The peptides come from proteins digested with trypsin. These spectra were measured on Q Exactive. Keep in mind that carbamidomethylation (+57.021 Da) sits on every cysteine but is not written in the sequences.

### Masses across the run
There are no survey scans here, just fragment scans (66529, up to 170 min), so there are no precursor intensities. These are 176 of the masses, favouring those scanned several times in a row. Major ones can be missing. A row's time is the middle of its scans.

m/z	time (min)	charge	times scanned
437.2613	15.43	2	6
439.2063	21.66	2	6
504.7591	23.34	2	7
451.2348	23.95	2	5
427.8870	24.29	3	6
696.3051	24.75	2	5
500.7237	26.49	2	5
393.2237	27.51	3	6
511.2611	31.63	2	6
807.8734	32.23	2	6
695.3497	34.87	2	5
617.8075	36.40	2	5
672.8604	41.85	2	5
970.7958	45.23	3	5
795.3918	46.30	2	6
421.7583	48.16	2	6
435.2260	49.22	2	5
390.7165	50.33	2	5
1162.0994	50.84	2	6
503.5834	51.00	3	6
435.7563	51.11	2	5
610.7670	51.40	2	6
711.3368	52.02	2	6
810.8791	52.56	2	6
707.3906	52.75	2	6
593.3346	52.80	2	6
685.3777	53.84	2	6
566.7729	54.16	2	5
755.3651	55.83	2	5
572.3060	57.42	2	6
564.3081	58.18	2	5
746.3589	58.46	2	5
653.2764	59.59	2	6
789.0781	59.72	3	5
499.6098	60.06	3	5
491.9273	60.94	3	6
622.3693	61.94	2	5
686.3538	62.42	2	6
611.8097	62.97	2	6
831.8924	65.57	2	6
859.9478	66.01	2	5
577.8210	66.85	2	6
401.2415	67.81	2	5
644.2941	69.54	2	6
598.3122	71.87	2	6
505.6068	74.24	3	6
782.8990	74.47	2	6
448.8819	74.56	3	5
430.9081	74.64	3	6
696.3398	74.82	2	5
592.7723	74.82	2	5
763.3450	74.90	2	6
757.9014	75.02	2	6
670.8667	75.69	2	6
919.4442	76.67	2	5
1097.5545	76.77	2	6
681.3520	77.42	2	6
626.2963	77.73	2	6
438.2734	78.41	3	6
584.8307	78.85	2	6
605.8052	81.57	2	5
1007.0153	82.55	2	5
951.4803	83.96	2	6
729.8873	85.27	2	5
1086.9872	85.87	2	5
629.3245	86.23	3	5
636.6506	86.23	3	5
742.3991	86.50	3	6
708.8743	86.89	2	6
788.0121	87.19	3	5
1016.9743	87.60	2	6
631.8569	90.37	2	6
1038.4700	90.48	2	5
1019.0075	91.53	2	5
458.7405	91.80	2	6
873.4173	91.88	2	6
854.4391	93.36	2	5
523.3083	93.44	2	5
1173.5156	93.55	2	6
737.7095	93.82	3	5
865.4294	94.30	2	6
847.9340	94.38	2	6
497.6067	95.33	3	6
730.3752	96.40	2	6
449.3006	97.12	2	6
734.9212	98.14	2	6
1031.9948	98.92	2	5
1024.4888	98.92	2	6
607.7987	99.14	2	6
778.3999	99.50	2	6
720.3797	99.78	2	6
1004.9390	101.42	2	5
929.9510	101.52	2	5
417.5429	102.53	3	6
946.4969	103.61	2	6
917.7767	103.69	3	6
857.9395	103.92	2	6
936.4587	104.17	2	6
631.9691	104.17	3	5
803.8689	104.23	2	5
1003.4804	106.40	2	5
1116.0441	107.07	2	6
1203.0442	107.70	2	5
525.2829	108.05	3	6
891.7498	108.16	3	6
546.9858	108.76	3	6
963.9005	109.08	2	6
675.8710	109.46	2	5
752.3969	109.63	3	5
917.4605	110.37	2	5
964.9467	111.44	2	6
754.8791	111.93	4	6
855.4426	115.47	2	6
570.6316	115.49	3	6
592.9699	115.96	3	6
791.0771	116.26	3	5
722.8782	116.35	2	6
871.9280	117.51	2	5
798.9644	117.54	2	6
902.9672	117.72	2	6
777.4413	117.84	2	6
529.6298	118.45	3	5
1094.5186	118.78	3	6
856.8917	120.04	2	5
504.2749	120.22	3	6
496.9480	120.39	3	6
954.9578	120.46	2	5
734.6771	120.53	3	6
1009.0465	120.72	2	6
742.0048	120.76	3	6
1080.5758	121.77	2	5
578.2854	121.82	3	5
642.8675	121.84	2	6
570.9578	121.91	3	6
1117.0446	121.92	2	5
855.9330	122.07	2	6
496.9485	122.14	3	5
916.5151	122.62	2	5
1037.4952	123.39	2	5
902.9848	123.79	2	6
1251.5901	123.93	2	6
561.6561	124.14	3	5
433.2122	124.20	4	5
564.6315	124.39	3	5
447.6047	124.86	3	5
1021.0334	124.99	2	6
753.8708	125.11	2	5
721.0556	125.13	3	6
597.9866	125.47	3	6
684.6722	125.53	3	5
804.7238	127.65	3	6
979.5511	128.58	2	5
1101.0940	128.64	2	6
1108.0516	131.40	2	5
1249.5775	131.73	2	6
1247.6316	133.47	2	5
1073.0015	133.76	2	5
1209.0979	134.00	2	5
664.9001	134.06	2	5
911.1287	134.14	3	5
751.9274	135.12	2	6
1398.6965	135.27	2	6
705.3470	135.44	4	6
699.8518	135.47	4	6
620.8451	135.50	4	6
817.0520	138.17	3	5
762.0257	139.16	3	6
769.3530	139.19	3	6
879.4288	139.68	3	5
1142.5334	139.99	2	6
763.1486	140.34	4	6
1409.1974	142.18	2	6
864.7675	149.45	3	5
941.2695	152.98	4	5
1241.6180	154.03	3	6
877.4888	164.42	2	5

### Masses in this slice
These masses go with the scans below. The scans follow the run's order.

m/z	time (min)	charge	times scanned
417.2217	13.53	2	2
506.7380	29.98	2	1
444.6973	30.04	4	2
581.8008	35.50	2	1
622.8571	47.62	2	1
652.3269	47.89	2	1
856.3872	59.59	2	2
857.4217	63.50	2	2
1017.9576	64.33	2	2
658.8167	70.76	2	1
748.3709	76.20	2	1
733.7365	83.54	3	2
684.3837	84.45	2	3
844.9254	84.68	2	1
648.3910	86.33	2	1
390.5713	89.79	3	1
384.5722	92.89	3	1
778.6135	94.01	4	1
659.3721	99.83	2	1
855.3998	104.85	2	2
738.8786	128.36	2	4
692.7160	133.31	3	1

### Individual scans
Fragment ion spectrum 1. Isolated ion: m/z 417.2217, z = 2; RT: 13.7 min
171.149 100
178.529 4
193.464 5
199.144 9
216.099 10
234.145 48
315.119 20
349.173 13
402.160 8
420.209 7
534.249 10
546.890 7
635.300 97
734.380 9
Peak labels:
- 234.145: y2
- 349.173: y3
- 420.209: y4
- 534.249: y5
- 635.300: y6
- 199.144: b2
- 171.149: a2
- 216.099: int(TN)
- 402.160: int(TNAD)
Shortlist:
* VVTNADSK [99%]

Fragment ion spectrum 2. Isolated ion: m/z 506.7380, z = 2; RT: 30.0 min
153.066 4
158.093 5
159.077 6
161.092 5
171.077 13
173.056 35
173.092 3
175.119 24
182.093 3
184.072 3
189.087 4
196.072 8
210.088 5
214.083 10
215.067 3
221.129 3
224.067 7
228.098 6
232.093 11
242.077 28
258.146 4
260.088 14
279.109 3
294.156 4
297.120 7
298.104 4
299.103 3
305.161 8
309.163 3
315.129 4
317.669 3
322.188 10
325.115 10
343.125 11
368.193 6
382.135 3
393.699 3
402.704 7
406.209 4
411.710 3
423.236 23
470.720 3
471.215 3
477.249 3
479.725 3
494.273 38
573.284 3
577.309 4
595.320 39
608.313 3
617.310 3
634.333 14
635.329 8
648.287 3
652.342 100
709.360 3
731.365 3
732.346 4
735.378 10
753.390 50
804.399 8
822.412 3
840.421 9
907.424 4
Peak labels:
- 175.119: y1
- 322.188: y2
- 423.236: y3
- 494.273: y4
- 595.320: y5
- 652.342: y6
- 753.390: y7
- 840.421: y8
- 173.056: b2
- 260.088: b3
- 158.093: y1-NH3
- 305.161: y2-NH3
- 406.209: y3-NH3
- 477.249: y4-NH3
- 577.309: y5-H2O
- 634.333: y6-H2O
- 317.669: y6-H2O++
- 735.378: y7-H2O
- 368.193: y7-H2O++
- 822.412: y8-H2O
- 411.710: y8-H2O++
- 242.077: b3-H2O
- 343.125: b4-H2O
- 232.093: a3
- 159.077: int(TG)
- 161.092: int(ST-CO)
- 171.077: int(ST-H2O)
- 173.092: int(TA)
- 189.087: int(ST)
Shortlist:
* DGSTGTATFR [99%]

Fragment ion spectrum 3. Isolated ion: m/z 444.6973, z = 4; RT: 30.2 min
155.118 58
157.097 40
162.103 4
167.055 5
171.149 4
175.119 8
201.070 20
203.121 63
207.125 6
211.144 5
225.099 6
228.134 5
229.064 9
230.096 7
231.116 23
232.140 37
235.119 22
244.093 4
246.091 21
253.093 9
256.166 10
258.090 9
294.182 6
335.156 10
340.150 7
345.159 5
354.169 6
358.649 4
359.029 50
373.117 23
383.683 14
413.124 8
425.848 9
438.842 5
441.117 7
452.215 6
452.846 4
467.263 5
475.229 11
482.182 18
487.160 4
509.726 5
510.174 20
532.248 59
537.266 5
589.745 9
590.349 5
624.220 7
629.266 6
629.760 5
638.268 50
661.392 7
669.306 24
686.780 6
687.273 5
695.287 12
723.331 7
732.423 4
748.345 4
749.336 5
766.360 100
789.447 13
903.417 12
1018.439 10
Peak labels:
- 175.119: y1
- 232.140: y2
- 475.229: y5
- 532.248: y6
- 669.306: y7
- 335.156: y7++
- 766.360: y8
- 383.683: y8++
- 903.417: y9
- 452.215: y9++
- 1018.439: y10
- 509.726: y10++
- 340.150: y10+++
- 589.745: y11++
- 638.268: y12++
- 425.848: y12+++
- 695.287: y13++
- 157.097: b2
- 256.166: b3
- 748.345: y8-H2O
- 749.336: y8-NH3
- 629.266: y12-H2O++
- 629.760: y12-NH3++
- 686.780: y13-NH3++
- 203.121: int(VM-CO)
- 207.125: int(HP-CO)
- 225.099: int(DH-CO)
- 230.096: int(PC-CO)
- 231.116: int(VM)
- 235.119: int(HP)
- 244.093: int(GGE)
- 246.091: int(MN)
- 253.093: int(DH)
- 258.090: int(PC)
- 345.159: int(VMN)
- 373.117: int(PCD)
- 413.124: int(CDH)
- 487.160: int(NPCD)
- 510.174: int(PCDH)
Shortlist:
* GVVMNPCDHPHGGGEGR [99%]

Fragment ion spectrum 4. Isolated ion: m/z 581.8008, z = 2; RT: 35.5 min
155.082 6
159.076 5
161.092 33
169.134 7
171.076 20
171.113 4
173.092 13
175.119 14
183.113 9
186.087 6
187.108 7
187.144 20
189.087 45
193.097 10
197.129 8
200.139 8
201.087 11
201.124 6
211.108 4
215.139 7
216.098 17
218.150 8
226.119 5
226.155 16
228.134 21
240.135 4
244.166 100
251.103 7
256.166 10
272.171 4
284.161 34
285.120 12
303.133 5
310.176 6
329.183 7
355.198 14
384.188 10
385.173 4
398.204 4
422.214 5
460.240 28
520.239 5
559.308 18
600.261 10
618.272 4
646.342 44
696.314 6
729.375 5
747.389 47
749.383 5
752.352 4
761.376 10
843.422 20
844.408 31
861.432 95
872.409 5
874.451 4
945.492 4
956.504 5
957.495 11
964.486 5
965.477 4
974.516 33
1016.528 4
Peak labels:
- 244.166: y2
- 460.240: y4
- 559.308: y5
- 646.342: y6
- 747.389: y7
- 861.432: y8
- 974.516: y9
- 189.087: b2
- 226.155: y2-H2O
- 355.198: y3-H2O
- 729.375: y7-H2O
- 843.422: y8-H2O
- 844.408: y8-NH3
- 422.214: y8-H2O++
- 956.504: y9-H2O
- 957.495: y9-NH3
- 171.076: b2-H2O
- 284.161: b3-H2O
- 398.204: b4-H2O
- 161.092: a2
- 187.108: int(SV)
- 187.144: int(TI-CO)
- 197.129: int(TI-H2O)
- 200.139: int(IN-CO)
- 215.139: int(TI)
- 216.098: int(NT)
- 228.134: int(IN)
- 285.120: int(NTS-H2O)
- 303.133: int(NTS)
- 329.183: int(TIN)
Shortlist:
* STINTSVSEPK [99%]

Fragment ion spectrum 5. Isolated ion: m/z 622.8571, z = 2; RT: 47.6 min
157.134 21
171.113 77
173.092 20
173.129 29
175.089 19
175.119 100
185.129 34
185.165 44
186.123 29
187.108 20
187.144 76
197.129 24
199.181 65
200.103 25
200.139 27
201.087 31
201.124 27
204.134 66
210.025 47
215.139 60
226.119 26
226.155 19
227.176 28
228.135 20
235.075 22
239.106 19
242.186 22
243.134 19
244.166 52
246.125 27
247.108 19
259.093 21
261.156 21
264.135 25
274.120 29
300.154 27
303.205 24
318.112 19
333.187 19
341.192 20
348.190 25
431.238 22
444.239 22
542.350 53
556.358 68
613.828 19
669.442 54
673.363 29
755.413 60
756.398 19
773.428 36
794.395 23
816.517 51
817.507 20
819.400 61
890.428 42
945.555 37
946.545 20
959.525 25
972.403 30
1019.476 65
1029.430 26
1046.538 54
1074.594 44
Peak labels:
- 556.358: y5
- 669.442: y6
- 816.517: y7
- 945.555: y8
- 1074.594: y9
- 171.113: b2
- 300.154: b3
Shortlist:
* VAEEFIGRPVK [95%]

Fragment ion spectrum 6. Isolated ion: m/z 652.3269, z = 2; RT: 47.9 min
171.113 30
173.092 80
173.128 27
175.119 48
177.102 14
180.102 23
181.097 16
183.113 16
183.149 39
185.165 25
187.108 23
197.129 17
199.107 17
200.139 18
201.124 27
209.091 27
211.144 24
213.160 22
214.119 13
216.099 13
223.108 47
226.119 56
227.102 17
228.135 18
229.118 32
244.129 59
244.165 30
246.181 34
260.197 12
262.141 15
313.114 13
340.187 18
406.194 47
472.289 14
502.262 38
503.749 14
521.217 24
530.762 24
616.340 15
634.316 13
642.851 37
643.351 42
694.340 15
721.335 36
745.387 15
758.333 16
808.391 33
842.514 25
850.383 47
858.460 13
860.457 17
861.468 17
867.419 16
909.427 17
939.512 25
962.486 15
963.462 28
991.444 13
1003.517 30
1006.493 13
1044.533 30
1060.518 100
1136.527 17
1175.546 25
Peak labels:
- 262.141: y2
- 406.194: y4
- 521.217: y5
- 634.316: y6
- 721.335: y7
- 850.383: y8
- 963.462: y9
- 1060.518: y10
- 530.762: y10++
- 1175.546: y11
- 244.129: b2
- 226.119: b2-H2O
- 227.102: b2-NH3
- 340.187: int(PLE)
Shortlist:
* KDPLESIDSGDK [99%]

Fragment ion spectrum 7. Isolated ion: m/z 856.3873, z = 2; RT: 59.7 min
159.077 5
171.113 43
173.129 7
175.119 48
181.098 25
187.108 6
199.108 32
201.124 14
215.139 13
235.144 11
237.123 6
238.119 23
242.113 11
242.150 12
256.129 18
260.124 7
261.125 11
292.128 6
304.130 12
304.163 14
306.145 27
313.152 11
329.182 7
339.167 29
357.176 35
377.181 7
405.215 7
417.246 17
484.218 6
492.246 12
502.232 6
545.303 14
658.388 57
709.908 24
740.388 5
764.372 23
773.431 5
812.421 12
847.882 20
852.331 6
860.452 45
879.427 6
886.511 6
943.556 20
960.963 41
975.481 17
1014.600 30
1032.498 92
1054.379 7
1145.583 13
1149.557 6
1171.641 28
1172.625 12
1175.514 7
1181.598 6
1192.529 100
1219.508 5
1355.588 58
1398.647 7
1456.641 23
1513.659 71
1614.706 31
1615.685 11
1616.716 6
Peak labels:
- 175.119: y1
- 304.163: y2
- 417.246: y3
- 545.303: y4
- 658.388: y5
- 860.452: y7
- 975.481: y8
- 1032.498: y9
- 1192.529: y10
- 1355.588: y11
- 1456.641: y12
- 1513.659: y13
- 1614.706: y14
- 199.108: b2
- 256.129: b3
- 357.176: b4
- 1054.379: b10
- 181.098: b2-H2O
- 238.119: b3-H2O
- 339.167: b4-H2O
- 502.232: b5-H2O
- 171.113: a2
- 329.182: a4
- 159.077: int(TG)
- 242.113: int(TGT-H2O)
- 242.150: int(LQ)
- 260.124: int(TGT)
Shortlist:
* PTGTYCGDSDLQLER [99%]

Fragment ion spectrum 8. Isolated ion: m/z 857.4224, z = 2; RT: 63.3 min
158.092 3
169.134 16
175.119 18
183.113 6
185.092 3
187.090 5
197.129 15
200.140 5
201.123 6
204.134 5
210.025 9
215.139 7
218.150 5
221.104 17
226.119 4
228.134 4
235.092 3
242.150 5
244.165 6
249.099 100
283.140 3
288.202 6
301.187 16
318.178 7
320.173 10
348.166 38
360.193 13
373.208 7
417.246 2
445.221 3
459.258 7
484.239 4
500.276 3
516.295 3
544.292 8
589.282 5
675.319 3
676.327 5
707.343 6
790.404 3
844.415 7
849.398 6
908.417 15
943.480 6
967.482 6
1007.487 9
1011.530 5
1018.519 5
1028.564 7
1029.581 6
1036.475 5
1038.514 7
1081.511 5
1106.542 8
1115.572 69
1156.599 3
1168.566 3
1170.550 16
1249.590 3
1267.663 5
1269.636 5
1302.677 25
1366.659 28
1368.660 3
Peak labels:
- 318.178: y3
- 417.246: y4
- 908.417: y8
- 1007.487: y9
- 1170.550: y10
- 1366.659: y12
- 249.099: b2
- 348.166: b3
- 445.221: b4
- 544.292: b5
- 675.319: y6-NH3
- 844.415: y8-CH4SO
- 943.480: y9-CH4SO
- 1302.677: y12-CH4SO
- 221.104: a2
- 320.173: a3
- 516.295: a5
- 169.134: int(VP-CO)
- 197.129: int(VP)
- 360.193: int(PVY)
Shortlist:
* (pyro)-QHVPVYVSEQM(ox)VGNK [99%]

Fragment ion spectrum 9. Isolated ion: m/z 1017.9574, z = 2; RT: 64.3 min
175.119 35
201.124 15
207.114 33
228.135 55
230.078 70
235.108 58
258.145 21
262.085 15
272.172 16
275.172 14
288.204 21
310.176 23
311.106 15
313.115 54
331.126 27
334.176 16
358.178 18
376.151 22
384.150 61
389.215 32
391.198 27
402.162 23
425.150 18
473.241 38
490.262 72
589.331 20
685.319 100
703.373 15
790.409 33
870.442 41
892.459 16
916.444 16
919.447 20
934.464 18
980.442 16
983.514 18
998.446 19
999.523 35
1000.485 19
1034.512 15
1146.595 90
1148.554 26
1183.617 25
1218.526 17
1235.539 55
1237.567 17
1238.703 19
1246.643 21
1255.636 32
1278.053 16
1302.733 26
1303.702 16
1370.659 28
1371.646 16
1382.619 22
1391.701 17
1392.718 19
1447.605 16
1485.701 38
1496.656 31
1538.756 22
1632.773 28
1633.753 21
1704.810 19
Peak labels: none made
Shortlist: none found

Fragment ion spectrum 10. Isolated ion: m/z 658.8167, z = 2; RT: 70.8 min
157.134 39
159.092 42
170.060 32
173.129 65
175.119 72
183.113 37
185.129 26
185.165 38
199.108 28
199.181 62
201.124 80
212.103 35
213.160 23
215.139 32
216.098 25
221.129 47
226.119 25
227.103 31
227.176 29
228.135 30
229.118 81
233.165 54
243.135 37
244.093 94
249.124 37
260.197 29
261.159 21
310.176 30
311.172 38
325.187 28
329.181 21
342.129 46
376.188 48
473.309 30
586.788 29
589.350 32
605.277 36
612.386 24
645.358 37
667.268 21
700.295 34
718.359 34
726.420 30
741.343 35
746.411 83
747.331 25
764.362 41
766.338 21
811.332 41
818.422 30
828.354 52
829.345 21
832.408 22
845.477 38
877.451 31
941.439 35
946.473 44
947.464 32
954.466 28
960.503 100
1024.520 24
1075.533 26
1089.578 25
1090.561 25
Peak labels:
- 310.176: y2
- 700.295: y5
- 828.354: y6
- 941.439: y7
- 229.118: b2
- 376.188: b3
- 764.362: y6-CH4SO
- 811.332: y6-NH3
- 201.124: a2
Shortlist:
* LDFIQNM(ox)EYK [99%]

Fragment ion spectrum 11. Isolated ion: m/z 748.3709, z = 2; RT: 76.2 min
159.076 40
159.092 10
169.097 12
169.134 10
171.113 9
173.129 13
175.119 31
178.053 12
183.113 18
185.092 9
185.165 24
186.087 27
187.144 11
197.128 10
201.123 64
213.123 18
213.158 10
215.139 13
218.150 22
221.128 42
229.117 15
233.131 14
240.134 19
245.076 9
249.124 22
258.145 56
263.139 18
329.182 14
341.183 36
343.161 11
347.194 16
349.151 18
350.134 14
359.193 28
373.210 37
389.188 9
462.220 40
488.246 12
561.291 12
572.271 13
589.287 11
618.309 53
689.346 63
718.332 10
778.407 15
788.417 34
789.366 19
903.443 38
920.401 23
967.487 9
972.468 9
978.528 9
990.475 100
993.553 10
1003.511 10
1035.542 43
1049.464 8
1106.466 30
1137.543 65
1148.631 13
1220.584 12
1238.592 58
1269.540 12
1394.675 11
Peak labels:
- 218.150: y2
- 347.194: y3
- 462.220: y4
- 561.291: y5
- 618.309: y6
- 689.346: y7
- 788.417: y8
- 903.443: y9
- 990.475: y10
- 1137.543: y11
- 1238.592: y12
- 1394.675: y14
- 159.076: b2
- 258.145: b3
- 359.193: b4
- 201.123: y2-NH3
- 329.182: y3-H2O
- 972.468: y10-H2O
- 1220.584: y12-H2O
- 240.134: b3-H2O
- 341.183: b4-H2O
- 488.246: b5-H2O
- 171.113: int(VA)
- 221.128: int(TF-CO)
- 245.076: int(DE)
- 249.124: int(TF)
- 343.161: int(DVAG)
- 350.134: int(FSD)
Shortlist:
* TGVTFSDVAGVDEAK [99%]

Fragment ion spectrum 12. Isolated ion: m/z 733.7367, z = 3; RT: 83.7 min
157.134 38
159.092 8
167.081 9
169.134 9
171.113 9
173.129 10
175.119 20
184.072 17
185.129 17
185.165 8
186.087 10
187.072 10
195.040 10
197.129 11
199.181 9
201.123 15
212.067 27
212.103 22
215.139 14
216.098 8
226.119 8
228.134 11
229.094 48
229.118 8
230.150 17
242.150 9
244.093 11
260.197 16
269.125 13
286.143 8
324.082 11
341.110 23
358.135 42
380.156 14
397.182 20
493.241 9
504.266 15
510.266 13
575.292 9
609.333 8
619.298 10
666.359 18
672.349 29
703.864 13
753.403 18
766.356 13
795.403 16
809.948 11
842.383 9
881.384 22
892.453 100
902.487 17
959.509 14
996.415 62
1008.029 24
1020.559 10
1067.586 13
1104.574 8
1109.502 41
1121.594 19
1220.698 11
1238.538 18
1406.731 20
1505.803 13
Peak labels:
- 175.119: y1
- 666.359: y5
- 795.403: y6
- 892.453: y7
- 1020.559: y8
- 1121.594: y9
- 1406.731: y12
- 703.864: y12++
- 1505.803: y13
- 753.403: y13++
- 809.948: y14++
- 902.487: y16++
- 959.509: y17++
- 1008.029: y18++
- 185.129: b2
- 1104.574: y9-NH3
- 157.134: a2
- 269.125: int(PNG)
- 286.143: int(VGE)
- 397.182: int(PNGQ)
- 510.266: int(PNGQI)
- 609.333: int(PNGQIV)
Shortlist:
* ALPNGQIVGEVTKPETINYR [99%]

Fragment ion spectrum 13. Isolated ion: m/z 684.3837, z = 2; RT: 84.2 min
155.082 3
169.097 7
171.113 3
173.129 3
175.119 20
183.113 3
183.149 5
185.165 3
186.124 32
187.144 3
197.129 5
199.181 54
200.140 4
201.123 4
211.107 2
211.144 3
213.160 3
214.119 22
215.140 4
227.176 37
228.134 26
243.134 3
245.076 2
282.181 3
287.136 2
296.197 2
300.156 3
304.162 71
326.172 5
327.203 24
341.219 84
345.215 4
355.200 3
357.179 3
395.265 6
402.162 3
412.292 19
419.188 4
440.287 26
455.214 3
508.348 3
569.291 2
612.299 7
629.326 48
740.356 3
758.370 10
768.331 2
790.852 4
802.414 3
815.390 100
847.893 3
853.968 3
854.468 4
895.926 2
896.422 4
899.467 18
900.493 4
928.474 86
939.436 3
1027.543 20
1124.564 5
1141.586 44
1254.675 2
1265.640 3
Peak labels: none made
Shortlist: no peptide assigned

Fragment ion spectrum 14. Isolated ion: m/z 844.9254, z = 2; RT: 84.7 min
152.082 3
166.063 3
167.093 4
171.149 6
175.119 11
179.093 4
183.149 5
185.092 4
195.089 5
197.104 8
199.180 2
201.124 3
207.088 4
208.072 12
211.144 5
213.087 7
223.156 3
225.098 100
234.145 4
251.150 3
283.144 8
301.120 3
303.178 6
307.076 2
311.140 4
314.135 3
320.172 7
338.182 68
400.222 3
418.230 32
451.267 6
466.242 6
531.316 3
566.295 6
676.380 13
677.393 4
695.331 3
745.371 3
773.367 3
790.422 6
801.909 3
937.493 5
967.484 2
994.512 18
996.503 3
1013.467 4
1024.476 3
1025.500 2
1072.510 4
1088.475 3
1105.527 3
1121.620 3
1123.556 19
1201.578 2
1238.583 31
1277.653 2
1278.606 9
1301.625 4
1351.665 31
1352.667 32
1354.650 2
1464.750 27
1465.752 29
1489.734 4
Peak labels:
- 175.119: y1
- 303.178: y3
- 466.242: y4
- 676.380: y6
- 790.422: y7
- 937.493: y8
- 994.512: y9
- 1123.556: y10
- 1238.583: y11
- 1351.665: y12
- 1464.750: y13
- 225.098: b2
- 338.182: b3
- 451.267: b4
- 566.295: b5
- 695.331: b6
- 1013.467: b9
- 207.088: b2-H2O
- 320.172: b3-H2O
- 197.104: a2
- 183.149: int(PI-CO)
- 211.144: int(PI)
- 223.156: int(HL-CO)
- 251.150: int(HL)
- 1352.667: y12 isotope
- 1465.752: y13 isotope
Shortlist:
* SHLIDEGFNPIYGAR [99%]

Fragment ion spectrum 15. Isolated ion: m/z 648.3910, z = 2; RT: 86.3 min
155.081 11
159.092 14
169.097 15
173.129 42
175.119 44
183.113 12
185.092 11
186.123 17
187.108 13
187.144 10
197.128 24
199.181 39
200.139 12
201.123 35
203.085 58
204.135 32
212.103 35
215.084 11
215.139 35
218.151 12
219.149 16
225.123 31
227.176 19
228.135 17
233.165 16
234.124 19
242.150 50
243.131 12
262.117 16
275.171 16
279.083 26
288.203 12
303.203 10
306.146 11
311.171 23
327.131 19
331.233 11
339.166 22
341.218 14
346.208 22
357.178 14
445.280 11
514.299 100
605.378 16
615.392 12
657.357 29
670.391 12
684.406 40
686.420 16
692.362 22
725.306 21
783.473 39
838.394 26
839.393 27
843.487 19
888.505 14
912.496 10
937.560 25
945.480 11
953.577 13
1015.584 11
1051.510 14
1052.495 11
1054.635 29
Peak labels:
- 204.135: y2
- 303.203: y3
- 514.299: y5
- 684.406: y7
- 783.473: y8
- 953.577: y10
- 1054.635: y11
- 242.150: b2
- 186.123: y2-H2O
- 187.108: y2-NH3
- 225.123: b2-NH3
- 311.171: int(PNV)
Shortlist:
* LQTGIVGLPNVGK [99%]

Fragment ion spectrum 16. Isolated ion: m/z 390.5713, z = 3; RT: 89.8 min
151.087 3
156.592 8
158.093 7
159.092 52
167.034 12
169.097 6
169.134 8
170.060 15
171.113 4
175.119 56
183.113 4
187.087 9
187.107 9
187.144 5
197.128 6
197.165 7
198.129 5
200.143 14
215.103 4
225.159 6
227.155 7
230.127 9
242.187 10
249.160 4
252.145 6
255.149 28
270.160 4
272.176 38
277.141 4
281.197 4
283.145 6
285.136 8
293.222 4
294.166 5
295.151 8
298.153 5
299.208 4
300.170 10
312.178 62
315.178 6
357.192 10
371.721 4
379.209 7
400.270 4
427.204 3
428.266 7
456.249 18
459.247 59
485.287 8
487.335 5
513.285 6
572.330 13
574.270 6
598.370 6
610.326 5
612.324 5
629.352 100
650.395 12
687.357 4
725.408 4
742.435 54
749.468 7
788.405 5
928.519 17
Peak labels:
- 175.119: y1
- 312.178: y2
- 156.592: y2++
- 459.247: y3
- 230.127: y3++
- 572.330: y4
- 629.352: y5
- 315.178: y5++
- 742.435: y6
- 371.721: y6++
- 928.519: y7
- 242.187: b2
- 428.266: b3
- 598.370: b5
- 158.093: y1-NH3
- 294.166: y2-H2O
- 295.151: y2-NH3
- 612.324: y5-NH3
- 725.408: y6-NH3
- 456.249: y7-NH3++
- 225.159: b2-NH3
- 400.270: a3
- 171.113: int(LG)
- 272.176: int(WL-CO)
- 285.136: int(FH)
- 300.170: int(WL)
- 357.192: int(WLG)
- 485.287: int(KWLG)
- 159.092: W immonium
Shortlist:
* LKWLGLFHR [99%]

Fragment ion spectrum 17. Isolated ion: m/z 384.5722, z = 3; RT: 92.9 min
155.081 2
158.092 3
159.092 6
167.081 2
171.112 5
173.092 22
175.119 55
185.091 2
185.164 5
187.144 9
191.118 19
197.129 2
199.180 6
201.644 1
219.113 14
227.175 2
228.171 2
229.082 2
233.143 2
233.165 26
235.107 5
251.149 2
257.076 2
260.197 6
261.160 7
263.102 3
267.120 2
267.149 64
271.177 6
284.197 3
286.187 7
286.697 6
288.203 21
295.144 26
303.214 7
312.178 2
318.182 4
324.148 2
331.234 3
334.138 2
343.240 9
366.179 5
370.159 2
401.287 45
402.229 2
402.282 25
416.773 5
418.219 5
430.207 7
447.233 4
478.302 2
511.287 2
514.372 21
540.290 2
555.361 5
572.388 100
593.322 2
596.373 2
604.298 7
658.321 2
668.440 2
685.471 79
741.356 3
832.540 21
Peak labels:
- 175.119: y1
- 303.214: y2
- 402.282: y3
- 201.644: y3++
- 572.388: y5
- 286.697: y5++
- 685.471: y6
- 343.240: y6++
- 832.540: y7
- 416.773: y7++
- 173.092: b2
- 158.092: y1-NH3
- 286.187: y2-NH3
- 555.361: y5-NH3
- 668.440: y6-NH3
- 155.081: b2-H2O
- 171.112: int(LG)
- 191.118: int(AF-CO)
- 219.113: int(AF)
- 228.171: int(VK)
- 233.165: int(FL-CO)
- 261.160: int(FL)
- 267.149: int(FF-CO)
- 284.197: int(LGI)
- 295.144: int(FF)
- 318.182: int(FLG)
- 366.179: int(AFF)
Shortlist:
* TAFFLGIVKR [99%]

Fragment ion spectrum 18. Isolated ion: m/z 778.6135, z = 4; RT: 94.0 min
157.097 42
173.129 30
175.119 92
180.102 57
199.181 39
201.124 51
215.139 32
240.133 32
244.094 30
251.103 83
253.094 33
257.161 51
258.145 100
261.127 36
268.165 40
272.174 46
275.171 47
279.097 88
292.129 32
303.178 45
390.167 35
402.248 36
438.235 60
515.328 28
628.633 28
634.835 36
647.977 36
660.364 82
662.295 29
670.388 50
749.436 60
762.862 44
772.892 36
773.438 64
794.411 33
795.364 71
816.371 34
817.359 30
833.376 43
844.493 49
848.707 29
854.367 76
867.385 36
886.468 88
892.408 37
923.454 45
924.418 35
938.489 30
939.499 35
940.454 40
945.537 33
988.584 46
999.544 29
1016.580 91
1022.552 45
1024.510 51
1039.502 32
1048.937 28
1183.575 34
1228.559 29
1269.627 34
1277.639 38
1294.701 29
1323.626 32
Peak labels:
- 275.171: y2
- 438.235: y3
- 794.411: y6
- 923.454: y7
- 1024.510: y8
- 1228.559: y10
- 660.364: b5
- 773.438: b6
- 844.493: b7
- 945.537: b8
- 1016.580: b9
- 634.835: b11++
- 772.892: b13++
- 628.633: b16+++
- 816.371: b21+++
- 854.367: b22+++
- 257.161: y2-H2O
- 258.145: y2-NH3
- 999.544: b9-NH3
- 988.584: a9
Shortlist:
* RIWFGLATAHDFESHDGM(ox)TEENLYQK [99%]

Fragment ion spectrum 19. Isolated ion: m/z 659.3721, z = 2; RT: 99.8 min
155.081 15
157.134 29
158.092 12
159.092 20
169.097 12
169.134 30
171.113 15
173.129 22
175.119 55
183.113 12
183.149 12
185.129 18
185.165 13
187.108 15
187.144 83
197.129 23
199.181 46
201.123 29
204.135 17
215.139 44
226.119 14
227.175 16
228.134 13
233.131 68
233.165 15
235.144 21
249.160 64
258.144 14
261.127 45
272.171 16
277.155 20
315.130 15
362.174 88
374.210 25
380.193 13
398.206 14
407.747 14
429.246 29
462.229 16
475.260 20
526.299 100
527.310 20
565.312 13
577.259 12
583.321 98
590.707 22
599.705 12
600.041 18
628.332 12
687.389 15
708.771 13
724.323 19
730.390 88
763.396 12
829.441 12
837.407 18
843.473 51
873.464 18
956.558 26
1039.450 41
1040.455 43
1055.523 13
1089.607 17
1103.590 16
Peak labels:
- 204.135: y2
- 429.246: y5
- 526.299: y6
- 583.321: y7
- 730.390: y8
- 843.473: y9
- 956.558: y10
- 1103.590: y11
- 215.139: b2
- 362.174: b3
- 475.260: b4
- 187.108: y2-NH3
- 258.144: y3-NH3
- 197.129: b2-H2O
- 187.144: a2
- 155.081: int(GP)
- 199.181: int(IL-CO)
- 226.119: int(PGA)
- 227.175: int(IL)
- 233.131: int(IM(ox)-CO)
- 261.127: int(IM(ox))
- 374.210: int(IM(ox)I)
- 380.193: int(PPGAG)
Shortlist:
* TIM(ox)ILFGPPGAGK [99%]

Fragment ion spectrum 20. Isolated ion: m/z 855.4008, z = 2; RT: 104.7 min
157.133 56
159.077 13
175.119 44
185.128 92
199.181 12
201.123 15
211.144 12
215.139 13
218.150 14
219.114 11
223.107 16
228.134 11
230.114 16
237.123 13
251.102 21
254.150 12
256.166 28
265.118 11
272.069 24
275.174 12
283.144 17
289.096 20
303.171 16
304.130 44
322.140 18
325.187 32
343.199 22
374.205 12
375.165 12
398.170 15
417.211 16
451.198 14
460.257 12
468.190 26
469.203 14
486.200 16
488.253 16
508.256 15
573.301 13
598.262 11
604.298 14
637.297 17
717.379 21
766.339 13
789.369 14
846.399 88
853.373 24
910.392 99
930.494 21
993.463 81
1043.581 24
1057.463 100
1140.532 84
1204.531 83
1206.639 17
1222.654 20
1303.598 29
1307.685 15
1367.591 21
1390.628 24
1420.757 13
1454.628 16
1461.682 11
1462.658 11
Peak labels:
- 175.119: y1
- 508.256: y4
- 637.297: y5
- 766.339: y6
- 853.373: y7
- 910.392: y8
- 1057.463: y9
- 1204.531: y10
- 1367.591: y11
- 1454.628: y12
- 185.128: b2
- 256.166: b3
- 343.199: b4
- 573.301: y5-CH4SO
- 789.369: y7-CH4SO
- 846.399: y8-CH4SO
- 993.463: y9-CH4SO
- 1140.532: y10-CH4SO
- 1303.598: y11-CH4SO
- 1390.628: y12-CH4SO
- 325.187: b4-H2O
- 488.253: b5-H2O
- 157.133: a2
- 159.077: int(AS)
- 223.107: int(SY-CO)
- 251.102: int(SY)
- 304.130: int(ASY-H2O)
- 322.140: int(ASY)
- 398.170: int(SYF)
Shortlist:
* ALASYFFGSEESM(ox)VR [99%]

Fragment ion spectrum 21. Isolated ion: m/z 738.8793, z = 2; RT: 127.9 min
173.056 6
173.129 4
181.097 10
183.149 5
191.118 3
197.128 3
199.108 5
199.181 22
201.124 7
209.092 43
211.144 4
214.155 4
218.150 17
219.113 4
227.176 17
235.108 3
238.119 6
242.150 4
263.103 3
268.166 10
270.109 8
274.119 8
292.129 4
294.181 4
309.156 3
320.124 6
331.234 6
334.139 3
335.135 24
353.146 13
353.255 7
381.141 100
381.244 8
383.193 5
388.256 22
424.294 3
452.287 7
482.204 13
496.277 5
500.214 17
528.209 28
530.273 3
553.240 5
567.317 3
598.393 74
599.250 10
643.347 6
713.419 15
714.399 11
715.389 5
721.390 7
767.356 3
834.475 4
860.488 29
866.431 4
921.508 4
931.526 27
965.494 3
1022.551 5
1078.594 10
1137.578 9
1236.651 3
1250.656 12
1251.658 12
Peak labels:
- 218.150: y2
- 331.234: y3
- 388.256: y4
- 598.393: y6
- 713.419: y7
- 860.488: y8
- 931.526: y9
- 1078.594: y10
- 201.124: y2-NH3
- 209.092: b2-H2O
- 381.141: b4-H2O
- 528.209: b5-H2O
- 599.250: b6-H2O
- 199.108: a2
- 173.056: int(GD)
- 183.149: int(PL-CO)
- 191.118: int(FA-CO)
- 211.144: int(PL)
- 219.113: int(FA)
- 235.108: int(DF-CO)
- 242.150: int(GLA)
- 263.103: int(DF)
- 268.166: int(PLG)
- 270.109: int(PGD)
- 320.124: int(GDF)
- 334.139: int(DFA)
- 383.193: int(DPLG)
- 452.287: int(PLGLA)
Shortlist:
* EPGDFAFDPLGLAK [99%]

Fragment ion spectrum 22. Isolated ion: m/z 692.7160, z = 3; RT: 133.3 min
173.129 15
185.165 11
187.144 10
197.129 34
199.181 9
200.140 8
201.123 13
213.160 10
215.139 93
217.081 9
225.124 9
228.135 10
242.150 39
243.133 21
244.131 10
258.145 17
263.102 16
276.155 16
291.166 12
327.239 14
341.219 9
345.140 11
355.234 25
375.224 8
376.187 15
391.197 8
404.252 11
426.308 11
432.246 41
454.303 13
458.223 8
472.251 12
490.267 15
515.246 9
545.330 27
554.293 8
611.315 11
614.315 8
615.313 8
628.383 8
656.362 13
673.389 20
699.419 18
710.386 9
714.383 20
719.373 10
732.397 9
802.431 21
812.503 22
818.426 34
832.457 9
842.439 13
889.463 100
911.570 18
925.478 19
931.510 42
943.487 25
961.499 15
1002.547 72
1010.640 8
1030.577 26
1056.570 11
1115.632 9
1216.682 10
Peak labels:
- 276.155: y2
- 375.224: y3
- 432.246: y4
- 545.330: y5
- 673.389: y6
- 802.431: y7
- 889.463: y8
- 1002.547: y9
- 1115.632: y10
- 1216.682: y11
- 243.133: b2
- 732.397: b6
- 961.499: b8
- 258.145: y2-H2O
- 656.362: y6-NH3
- 225.124: b2-H2O
- 615.313: b5-H2O
- 714.383: b6-H2O
- 842.439: b7-H2O
- 943.487: b8-H2O
- 472.251: b8-H2O++
- 1056.570: b9-H2O
- 215.139: a2
- 173.129: int(IS-CO)
- 200.140: int(VQ-CO)
- 201.123: int(IS)
- 217.081: int(SE)
- 228.135: int(VQ)
- 242.150: int(QL)
- 244.131: int(DK)
- 263.102: int(FD)
- 345.140: int(SEQ)
- 376.187: int(IFD)
- 391.197: int(FDK)
- 458.223: int(ISEQ)
- 490.267: int(FDKV)
Shortlist:
* EIFDKVQTIISEQLGVEK [99%]

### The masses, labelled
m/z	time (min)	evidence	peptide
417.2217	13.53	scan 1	VVTNADSK
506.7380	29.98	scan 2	DGSTGTATFR
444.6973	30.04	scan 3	GVVMNPCDHPHGGGEGR
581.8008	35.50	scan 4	STINTSVSEPK
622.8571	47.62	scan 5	VAEEFIGRPVK
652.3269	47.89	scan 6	KDPLESIDSGDK
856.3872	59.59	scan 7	PTGTYCGDSDLQLER
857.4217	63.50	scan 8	(pyro)-QHVPVYVSEQM(ox)VGNK
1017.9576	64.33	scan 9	not assigned
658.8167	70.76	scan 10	LDFIQNM(ox)EYK
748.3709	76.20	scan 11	TGVTFSDVAGVDEAK
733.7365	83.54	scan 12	ALPNGQIVGEVTKPETINYR
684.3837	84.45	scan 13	not assigned
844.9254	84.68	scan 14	SHLIDEGFNPIYGAR
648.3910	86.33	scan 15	LQTGIVGLPNVGK
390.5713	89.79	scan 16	LKWLGLFHR
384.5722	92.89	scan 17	TAFFLGIVKR
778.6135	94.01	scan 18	RIWFGLATAHDFESHDGM(ox)TEENLYQK
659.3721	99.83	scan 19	TIM(ox)ILFGPPGAGK
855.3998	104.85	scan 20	ALASYFFGSEESM(ox)VR
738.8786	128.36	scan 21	EPGDFAFDPLGLAK
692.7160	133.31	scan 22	EIFDKVQTIISEQLGVEK